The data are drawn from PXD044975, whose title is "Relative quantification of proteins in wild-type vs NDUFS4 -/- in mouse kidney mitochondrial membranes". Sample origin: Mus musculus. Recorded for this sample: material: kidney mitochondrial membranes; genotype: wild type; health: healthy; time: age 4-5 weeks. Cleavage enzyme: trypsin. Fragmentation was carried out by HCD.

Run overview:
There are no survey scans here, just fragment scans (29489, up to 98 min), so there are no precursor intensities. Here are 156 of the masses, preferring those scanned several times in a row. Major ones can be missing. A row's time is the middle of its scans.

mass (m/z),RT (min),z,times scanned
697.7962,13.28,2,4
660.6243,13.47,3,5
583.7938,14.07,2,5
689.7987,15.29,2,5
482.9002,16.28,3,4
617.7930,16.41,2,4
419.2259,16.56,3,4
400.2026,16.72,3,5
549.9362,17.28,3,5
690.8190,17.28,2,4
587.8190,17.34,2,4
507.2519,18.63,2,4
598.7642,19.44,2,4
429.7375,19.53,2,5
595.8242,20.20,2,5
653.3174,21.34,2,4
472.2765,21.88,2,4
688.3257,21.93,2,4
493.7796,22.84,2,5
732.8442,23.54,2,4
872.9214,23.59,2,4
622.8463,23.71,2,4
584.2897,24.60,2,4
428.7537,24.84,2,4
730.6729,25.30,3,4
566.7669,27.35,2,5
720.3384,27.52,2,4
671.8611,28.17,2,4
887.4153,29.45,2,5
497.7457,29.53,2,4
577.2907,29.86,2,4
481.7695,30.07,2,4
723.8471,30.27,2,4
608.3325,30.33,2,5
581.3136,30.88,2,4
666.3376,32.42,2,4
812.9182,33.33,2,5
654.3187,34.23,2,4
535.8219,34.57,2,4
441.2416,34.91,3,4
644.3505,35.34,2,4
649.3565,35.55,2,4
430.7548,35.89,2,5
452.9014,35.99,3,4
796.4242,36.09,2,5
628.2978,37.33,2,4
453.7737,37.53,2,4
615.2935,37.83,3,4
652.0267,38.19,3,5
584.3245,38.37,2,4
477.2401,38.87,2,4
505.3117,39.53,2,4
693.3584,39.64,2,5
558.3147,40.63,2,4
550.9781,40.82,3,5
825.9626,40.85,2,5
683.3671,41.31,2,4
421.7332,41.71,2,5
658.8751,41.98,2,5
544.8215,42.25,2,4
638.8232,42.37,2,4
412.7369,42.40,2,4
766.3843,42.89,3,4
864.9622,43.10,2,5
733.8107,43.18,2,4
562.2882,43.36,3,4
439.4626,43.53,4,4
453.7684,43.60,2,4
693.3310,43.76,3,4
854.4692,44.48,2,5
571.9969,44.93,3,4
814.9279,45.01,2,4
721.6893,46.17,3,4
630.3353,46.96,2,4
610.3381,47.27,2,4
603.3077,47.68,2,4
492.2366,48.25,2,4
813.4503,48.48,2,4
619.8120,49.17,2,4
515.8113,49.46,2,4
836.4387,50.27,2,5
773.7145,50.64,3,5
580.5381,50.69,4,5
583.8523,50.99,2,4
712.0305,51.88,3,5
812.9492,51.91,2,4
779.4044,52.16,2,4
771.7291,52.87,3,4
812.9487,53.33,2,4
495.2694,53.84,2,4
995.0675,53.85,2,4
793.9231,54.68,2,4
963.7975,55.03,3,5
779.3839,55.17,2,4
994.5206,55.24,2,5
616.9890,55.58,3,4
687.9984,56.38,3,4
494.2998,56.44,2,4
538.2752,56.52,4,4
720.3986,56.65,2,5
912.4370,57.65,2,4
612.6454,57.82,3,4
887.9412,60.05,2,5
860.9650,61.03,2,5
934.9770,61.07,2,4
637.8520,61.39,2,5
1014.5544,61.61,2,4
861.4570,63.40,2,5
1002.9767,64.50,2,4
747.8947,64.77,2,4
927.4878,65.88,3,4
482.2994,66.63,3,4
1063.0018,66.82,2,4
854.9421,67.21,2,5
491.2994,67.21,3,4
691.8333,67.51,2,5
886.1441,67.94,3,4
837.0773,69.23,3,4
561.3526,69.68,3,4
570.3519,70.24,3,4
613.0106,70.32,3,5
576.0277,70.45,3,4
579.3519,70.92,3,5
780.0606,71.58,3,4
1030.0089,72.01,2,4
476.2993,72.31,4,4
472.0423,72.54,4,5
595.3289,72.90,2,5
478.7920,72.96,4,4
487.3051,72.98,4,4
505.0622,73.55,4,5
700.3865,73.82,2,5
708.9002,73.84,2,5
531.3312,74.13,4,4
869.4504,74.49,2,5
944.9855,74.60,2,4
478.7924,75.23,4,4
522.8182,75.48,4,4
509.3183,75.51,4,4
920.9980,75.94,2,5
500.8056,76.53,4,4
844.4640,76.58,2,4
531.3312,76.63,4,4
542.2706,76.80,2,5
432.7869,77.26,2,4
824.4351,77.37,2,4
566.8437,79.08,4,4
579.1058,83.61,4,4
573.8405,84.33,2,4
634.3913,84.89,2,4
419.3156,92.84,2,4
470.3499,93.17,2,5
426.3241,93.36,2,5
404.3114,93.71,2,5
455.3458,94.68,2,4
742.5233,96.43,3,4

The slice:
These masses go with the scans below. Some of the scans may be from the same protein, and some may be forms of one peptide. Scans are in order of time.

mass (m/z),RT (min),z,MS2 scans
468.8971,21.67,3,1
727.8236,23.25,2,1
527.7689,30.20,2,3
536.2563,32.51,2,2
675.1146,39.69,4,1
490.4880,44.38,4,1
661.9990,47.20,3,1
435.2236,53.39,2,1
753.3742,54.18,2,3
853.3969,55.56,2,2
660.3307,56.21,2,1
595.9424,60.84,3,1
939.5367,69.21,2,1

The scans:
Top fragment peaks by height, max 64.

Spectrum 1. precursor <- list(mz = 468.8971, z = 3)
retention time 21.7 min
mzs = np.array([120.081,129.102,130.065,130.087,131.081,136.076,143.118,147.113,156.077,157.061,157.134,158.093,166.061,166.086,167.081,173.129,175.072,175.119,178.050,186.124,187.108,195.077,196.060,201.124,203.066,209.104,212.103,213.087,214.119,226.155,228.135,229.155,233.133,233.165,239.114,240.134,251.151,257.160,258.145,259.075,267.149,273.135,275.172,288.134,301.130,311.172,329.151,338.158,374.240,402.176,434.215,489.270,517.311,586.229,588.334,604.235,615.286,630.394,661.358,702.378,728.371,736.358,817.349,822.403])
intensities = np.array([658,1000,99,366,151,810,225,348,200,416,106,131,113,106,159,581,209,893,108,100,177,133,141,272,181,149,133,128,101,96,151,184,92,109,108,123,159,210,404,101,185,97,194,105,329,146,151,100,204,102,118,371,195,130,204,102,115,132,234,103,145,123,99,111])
Proposed peptide: SDYHTVNVDVQK
ID confidence: 99%
From: Amino acid transporter heavy chain SLC3A1 (Slc3a1, Q91WV7)
Ion assignments: 129.10 y1-H2O, 130.09 y1-NH3, 136.08 imm. Y, 147.11 y1, 175.07 a2, 203.07 b2, 257.16 y2-H2O, 258.15 y2-NH3, 275.17 y2, 374.24 y3, 402.18 internal YHT, 489.27 y4, 586.23 b5-H2O, 588.33 y5, 604.24 b5, 702.38 y6, 817.35 b7

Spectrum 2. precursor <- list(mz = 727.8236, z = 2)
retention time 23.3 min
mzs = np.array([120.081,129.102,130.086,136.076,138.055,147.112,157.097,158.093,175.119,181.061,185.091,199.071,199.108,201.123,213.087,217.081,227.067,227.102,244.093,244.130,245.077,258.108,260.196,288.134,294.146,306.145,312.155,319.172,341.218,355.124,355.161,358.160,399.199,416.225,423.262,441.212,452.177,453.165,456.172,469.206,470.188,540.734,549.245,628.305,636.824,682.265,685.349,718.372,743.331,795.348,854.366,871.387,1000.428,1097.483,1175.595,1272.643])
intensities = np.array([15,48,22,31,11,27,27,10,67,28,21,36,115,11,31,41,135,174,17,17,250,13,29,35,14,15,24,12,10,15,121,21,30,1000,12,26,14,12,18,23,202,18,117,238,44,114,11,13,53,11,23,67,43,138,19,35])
Proposed peptide: EDIPEQDPDPGSR
ID confidence: 99%
From: Amino acid transporter heavy chain SLC3A1 (Slc3a1, Q91WV7)
Ion assignments: 158.09 y1-NH3, 175.12 y1, 185.09 internal DP-CO, 199.11 internal PE-CO, 213.09 internal DP, 217.08 a2, 227.07 b2-H2O, 227.10 internal PE, 244.09 internal QD, 245.08 b2, 258.11 internal EQ, 306.15 y6-NH3++, 319.17 y3, 355.16 internal PEQ, 358.16 b3, 399.20 y4-NH3, 416.23 y4, 456.17 internal QDPD, 470.19 internal PEQD, 540.73 y10-NH3++, 549.25 y10++, 628.31 y6, 682.27 internal PEQDPD, 743.33 y7, 854.37 y8-NH3, 871.39 y8, 1000.43 y9, 1097.48 y10

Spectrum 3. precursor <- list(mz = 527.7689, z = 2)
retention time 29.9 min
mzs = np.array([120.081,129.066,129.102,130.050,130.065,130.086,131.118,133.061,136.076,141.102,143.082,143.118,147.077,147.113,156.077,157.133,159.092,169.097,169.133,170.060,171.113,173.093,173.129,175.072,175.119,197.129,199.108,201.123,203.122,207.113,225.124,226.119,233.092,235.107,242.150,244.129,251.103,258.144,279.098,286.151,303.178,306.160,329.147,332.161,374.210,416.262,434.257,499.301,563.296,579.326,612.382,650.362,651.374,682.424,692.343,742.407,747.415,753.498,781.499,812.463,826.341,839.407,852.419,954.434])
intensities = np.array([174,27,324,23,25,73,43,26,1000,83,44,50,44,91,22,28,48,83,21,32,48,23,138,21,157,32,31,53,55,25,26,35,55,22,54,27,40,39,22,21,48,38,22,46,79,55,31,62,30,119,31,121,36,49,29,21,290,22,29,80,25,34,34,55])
Proposed peptide: SGYPAYLGAR
ID confidence: 98%
From: V-type proton ATPase catalytic subunit A (Atp6v1a, P50516)
Ion assignments: 129.07 internal GA, 136.08 imm. Y, 141.10 internal PA-CO, 143.12 internal LG-CO, 169.10 internal PA, 171.11 internal LG, 175.12 y1, 207.11 internal AY-CO, 235.11 internal AY, 242.15 internal LGA, 286.15 y3-NH3, 303.18 y3, 332.16 internal YPA, 374.21 y7++, 416.26 y4, 579.33 y5, 650.36 y6, 747.42 y7

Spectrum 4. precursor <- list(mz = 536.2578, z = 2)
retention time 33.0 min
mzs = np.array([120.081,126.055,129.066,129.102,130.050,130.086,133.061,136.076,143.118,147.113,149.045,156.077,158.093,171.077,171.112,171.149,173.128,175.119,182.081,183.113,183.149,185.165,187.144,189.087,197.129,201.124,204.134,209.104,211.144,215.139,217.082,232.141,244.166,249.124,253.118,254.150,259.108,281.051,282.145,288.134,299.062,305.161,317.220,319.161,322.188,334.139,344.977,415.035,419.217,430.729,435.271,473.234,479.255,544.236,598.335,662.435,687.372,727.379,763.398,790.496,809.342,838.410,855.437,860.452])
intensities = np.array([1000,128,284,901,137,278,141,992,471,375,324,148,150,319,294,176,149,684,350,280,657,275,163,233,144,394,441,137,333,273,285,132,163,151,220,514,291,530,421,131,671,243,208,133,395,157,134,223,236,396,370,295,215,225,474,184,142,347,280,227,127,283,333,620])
Proposed peptide: TDQEYLFR
ID confidence: 99%
From: Collectrin (Cltrn, Q9ESG4)
Ion assignments: 120.08 imm. F, 136.08 imm. Y, 158.09 y1-NH3, 175.12 y1, 189.09 a2, 217.08 b2, 305.16 y2-NH3, 322.19 y2, 419.22 y6-H2O++, 435.27 y3, 598.34 y4, 727.38 y5, 838.41 y6-NH3, 855.44 y6

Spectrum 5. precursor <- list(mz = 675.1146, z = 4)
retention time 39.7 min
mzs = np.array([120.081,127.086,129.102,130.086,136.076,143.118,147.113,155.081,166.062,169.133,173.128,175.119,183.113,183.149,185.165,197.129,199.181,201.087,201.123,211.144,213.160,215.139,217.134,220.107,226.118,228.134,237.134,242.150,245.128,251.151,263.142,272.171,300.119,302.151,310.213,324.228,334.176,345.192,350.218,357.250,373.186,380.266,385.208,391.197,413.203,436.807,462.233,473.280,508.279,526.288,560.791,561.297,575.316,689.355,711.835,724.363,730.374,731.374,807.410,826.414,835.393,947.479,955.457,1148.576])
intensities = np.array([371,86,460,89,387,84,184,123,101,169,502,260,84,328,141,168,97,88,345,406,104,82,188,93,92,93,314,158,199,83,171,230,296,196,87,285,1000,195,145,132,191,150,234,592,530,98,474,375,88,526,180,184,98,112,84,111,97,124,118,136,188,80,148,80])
Proposed peptide: VHLKPVLLQTEQEQVEHNLASER
ID confidence: 90%
From: Acetyl-coenzyme A thioesterase (Acot12, Q9DBK0)
Ion assignments: 175.12 y1, 237.13 b2, 310.21 internal PVL, 350.22 b3, 373.19 y3-H2O, 391.20 y3, 462.23 y4, 575.32 y5, 689.36 y6, 711.84 y12-NH3++, 826.41 y7, 835.39 y14++, 955.46 y8

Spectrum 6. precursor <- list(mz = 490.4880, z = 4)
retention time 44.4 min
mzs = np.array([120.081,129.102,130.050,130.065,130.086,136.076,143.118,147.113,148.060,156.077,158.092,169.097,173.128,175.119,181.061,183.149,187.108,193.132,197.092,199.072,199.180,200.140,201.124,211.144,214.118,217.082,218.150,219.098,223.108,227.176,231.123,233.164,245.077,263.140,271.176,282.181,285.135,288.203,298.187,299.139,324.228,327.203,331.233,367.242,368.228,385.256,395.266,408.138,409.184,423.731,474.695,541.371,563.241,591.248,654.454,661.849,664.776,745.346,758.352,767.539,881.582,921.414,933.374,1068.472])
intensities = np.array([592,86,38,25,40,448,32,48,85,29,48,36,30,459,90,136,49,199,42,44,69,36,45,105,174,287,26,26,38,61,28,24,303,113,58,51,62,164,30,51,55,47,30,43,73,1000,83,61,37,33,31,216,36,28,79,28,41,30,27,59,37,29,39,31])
Proposed peptide: DEYYDKHFTEFVPLR
ID confidence: 90%
From: V-type proton ATPase catalytic subunit A (Atp6v1a, P50516)
Ion assignments: 120.08 imm. F, 136.08 imm. Y, 158.09 y1-NH3, 175.12 y1, 183.15 internal PL-CO, 193.13 y3++, 211.14 internal PL, 217.08 a2, 245.08 b2, 271.18 y2-NH3, 285.14 internal HF, 288.20 y2, 367.24 y3-H2O, 368.23 y3-NH3, 385.26 y3, 408.14 b3, 591.25 b9-H2O++, 664.78 b10++, 933.37 b7-H2O

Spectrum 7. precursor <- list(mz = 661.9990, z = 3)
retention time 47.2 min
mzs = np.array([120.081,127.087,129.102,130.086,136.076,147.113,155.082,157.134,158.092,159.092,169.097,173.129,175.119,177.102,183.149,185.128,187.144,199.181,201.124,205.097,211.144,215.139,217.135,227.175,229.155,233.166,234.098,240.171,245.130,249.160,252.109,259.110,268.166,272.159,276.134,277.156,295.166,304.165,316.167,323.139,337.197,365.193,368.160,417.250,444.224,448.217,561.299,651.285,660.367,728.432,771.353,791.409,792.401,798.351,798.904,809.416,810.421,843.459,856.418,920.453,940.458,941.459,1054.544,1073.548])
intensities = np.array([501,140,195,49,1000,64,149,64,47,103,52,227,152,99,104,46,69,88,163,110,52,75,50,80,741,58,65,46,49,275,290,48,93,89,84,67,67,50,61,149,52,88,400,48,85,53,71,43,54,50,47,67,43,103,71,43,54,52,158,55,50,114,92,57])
Proposed peptide: GGHINDGFLTEDERLTPL
ID confidence: 99%
From: Collectrin (Cltrn, Q9ESG4)
Ion assignments: 120.08 imm. F, 211.14 y2-H2O, 229.16 y2, 234.10 b3-H2O, 252.11 b3, 337.20 a4, 365.19 b4, 651.29 b7, 728.43 y6, 771.35 b14++, 798.35 b8, 843.46 y7, 1073.55 y9

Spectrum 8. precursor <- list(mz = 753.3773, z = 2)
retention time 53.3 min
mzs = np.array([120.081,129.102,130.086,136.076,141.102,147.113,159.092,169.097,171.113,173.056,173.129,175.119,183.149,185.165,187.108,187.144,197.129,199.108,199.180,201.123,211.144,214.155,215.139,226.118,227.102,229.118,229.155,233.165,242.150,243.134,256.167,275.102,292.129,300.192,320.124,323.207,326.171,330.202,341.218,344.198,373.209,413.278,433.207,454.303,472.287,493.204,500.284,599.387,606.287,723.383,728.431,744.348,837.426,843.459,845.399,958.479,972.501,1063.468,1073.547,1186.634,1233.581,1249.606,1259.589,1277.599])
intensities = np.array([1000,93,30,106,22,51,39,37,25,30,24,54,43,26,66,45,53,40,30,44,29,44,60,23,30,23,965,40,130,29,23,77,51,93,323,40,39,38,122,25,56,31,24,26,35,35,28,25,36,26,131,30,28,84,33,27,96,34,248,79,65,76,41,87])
Compared with scan 7, this peptide measures about 478.24 Da lighter. Recurring here: scan 7's y2, y6, y7 and y9. Shifted by that mass: scan 7's b7 to 173.06 (b2 here), b8 to 320.12 (b3 here).
Proposed peptide: DGFLTEDERLTPL
ID confidence: 99%
From: Collectrin (Cltrn, Q9ESG4)
Ion assignments: 120.08 imm. F, 171.11 internal TP-CO, 173.06 b2, 187.14 internal LT-CO, 197.13 internal LT-H2O, 199.11 internal TP, 211.14 y2-H2O, 215.14 internal LT, 229.16 y2, 292.13 a3, 320.12 b3, 330.20 y3, 433.21 b4, 500.28 internal ERLT, 599.39 y5, 728.43 y6, 843.46 y7, 972.50 y8, 1063.47 b9, 1073.55 y9, 1186.63 y10, 1249.61 a11, 1259.59 b11-H2O, 1277.60 b11

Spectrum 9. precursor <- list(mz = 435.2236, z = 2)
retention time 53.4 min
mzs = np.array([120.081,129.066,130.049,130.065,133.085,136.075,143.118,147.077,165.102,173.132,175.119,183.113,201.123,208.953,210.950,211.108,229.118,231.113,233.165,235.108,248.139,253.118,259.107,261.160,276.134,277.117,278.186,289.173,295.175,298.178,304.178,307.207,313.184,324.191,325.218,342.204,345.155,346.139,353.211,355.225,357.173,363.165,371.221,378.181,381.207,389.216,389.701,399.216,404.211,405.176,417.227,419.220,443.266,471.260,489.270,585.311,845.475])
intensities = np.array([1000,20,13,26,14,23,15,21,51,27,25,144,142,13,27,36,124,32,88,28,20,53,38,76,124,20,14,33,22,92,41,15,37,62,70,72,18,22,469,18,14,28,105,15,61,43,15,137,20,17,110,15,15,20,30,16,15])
Proposed peptide: EVLFQFS
ID confidence: 40%
From: Amino acid transporter heavy chain SLC3A1 (Slc3a1, Q91WV7), if the peptide is right
Ion assignments: 120.08 imm. F, 201.12 a2, 211.11 b2-H2O, 229.12 b2, 233.17 internal LF-CO, 235.11 y2-H2O, 248.14 internal FQ-CO, 253.12 y2, 261.16 internal LF, 276.13 internal FQ, 324.19 b3-H2O, 342.20 b3, 363.17 y3-H2O, 389.22 internal LFQ, 471.26 b4-H2O, 489.27 b4

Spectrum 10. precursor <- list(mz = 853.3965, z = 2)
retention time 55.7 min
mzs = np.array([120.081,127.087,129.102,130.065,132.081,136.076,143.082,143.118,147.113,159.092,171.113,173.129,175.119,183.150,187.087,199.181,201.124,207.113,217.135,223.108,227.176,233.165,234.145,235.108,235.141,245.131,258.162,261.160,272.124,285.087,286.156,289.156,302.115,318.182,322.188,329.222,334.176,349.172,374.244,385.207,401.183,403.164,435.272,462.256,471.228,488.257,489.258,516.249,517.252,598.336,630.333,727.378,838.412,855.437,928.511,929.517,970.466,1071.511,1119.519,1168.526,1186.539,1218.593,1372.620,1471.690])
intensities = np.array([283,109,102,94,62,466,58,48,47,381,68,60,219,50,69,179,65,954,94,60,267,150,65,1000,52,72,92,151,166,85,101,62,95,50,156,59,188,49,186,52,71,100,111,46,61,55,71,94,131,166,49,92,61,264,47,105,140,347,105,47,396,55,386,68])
Relative to scan 4, this peptide measures about 634.28 Da heavier. Shared peaks include that scan's y1, y2, y3, y4, y5 and y6.
Proposed peptide: AYVWDTDQEYLFR
ID confidence: 99%
From: Collectrin (Cltrn, Q9ESG4)
Ion assignments: 120.08 imm. F, 136.08 imm. Y, 159.09 imm. W, 175.12 y1, 207.11 a2, 233.17 internal LF-CO, 235.11 b2, 258.16 internal VW-CO, 261.16 internal LF, 286.16 internal VW, 302.12 internal WD, 322.19 y2, 334.18 b3, 401.18 internal VWD, 403.16 internal WDT, 435.27 y3, 598.34 y4, 727.38 y5, 838.41 y6-NH3, 855.44 y6, 970.47 y7, 1071.51 y8, 1168.53 y9-H2O, 1186.54 y9, 1372.62 y10, 1471.69 y11

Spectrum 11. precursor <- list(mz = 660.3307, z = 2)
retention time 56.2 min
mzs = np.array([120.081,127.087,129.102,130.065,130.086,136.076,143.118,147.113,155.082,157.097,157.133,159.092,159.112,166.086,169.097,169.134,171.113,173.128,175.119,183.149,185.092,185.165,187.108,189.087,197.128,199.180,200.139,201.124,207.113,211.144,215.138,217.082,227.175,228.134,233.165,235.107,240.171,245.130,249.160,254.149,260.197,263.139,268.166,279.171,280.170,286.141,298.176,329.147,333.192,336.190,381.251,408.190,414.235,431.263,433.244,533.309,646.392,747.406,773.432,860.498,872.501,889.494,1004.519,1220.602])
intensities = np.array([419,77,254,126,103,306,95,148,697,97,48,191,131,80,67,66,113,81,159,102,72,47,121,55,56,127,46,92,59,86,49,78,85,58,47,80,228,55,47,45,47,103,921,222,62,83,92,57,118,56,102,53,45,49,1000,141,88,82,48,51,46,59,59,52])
Proposed peptide: VSEDGWISLWK
ID confidence: 90%
From: Mitochondrial glutathione transporter SLC25A40 (Slc25a40, Q8BGP6)
Ion assignments: 129.10 y1-H2O, 130.09 y1-NH3, 147.11 y1, 159.09 imm. W, 159.11 a2, 169.10 b2-H2O, 187.11 b2, 333.19 y2, 533.31 y4, 646.39 y5, 889.49 y7, 1004.52 y8, 1220.60 y10

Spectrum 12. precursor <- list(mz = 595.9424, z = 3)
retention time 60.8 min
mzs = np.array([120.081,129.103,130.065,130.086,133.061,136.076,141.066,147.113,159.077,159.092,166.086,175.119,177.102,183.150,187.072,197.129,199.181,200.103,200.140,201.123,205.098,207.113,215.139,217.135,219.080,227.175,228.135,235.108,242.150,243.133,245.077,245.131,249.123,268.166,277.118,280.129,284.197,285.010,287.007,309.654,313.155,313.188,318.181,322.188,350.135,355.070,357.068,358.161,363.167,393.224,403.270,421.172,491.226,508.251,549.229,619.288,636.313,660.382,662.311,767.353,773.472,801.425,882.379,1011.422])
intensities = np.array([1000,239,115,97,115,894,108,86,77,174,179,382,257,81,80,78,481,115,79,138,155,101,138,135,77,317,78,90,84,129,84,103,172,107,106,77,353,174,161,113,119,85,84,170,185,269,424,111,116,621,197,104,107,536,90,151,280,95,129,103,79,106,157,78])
Proposed peptide: ADYAQLLEDMQN(deam)AFR
ID confidence: 99%
From: V-type proton ATPase catalytic subunit A (Atp6v1a, P50516)
Ion assignments: 120.08 imm. F, 136.08 imm. Y, 159.08 a2, 175.12 y1, 187.07 b2, 199.18 internal LL-CO, 200.10 internal AQ, 207.11 internal YA-CO, 215.14 internal LE-CO, 227.18 internal LL, 235.11 internal YA, 242.15 internal QL, 243.13 internal LE, 245.08 internal ED, 313.19 internal AQL, 322.19 y2, 350.14 b3, 358.16 internal LED, 363.17 internal YAQ, 393.22 y3, 421.17 b4, 491.23 y4-NH3, 508.25 y4, 549.23 b5, 636.31 y5, 662.31 b6, 767.35 y6, 882.38 y7, 1011.42 y8

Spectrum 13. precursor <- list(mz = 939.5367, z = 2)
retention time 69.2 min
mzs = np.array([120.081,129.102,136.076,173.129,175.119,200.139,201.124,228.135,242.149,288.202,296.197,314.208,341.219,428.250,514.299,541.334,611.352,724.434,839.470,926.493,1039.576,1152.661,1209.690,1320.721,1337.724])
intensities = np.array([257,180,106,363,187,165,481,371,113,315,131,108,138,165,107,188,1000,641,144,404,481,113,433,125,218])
Proposed peptide: TVLNLQGIISDLPPELR
ID confidence: 99%
From: Amino acid transporter heavy chain SLC3A1 (Slc3a1, Q91WV7)
Ion assignments: 173.13 a2, 175.12 y1, 200.14 internal LN-CO, 201.12 b2, 228.14 internal LN, 242.15 internal LQ, 288.20 y2, 296.20 b3-H2O, 314.21 b3, 341.22 internal LNL, 428.25 b4, 514.30 y4, 541.33 b5, 611.35 y5, 724.43 y6, 839.47 y7, 926.49 y8, 1039.58 y9, 1152.66 y10, 1209.69 y11, 1320.72 y12-NH3

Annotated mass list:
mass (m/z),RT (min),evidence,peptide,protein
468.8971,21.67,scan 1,SDYHTVNVDVQK,Slc3a1
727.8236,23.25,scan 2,EDIPEQDPDPGSR,Slc3a1
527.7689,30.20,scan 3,SGYPAYLGAR,Atp6v1a
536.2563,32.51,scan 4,TDQEYLFR,Cltrn
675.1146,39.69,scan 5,VHLKPVLLQTEQEQVEHNLASER,Acot12
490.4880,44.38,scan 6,DEYYDKHFTEFVPLR,Atp6v1a
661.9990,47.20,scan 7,GGHINDGFLTEDERLTPL,Cltrn
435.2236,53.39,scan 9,EVLFQFS (only a guess),"Slc3a1, if the peptide is right"
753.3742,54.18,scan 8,DGFLTEDERLTPL,Cltrn
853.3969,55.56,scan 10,AYVWDTDQEYLFR,Cltrn
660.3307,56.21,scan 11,VSEDGWISLWK,Slc25a40
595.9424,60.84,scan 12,ADYAQLLEDMQN(deam)AFR,Atp6v1a
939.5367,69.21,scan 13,TVLNLQGIISDLPPELR,Slc3a1

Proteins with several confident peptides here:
- Scans 1, 2 and 13: 3 peptides of Amino acid transporter heavy chain SLC3A1 (Slc3a1, Q91WV7). These scans cover residues 28-40, 530-541 and 603-619 of its 685 residues. Scan 9 may belong here too.
- Scans 3, 6 and 12: 3 peptides of V-type proton ATPase catalytic subunit A (Atp6v1a, P50516). These scans cover residues 372-381, 462-476 and 599-613 of its 617 residues.
- Scans 4, 7, 8 and 10: 4 peptides of Collectrin (Cltrn, Q9ESG4). These scans cover residues 39-51 and 205-222 of its 222 residues.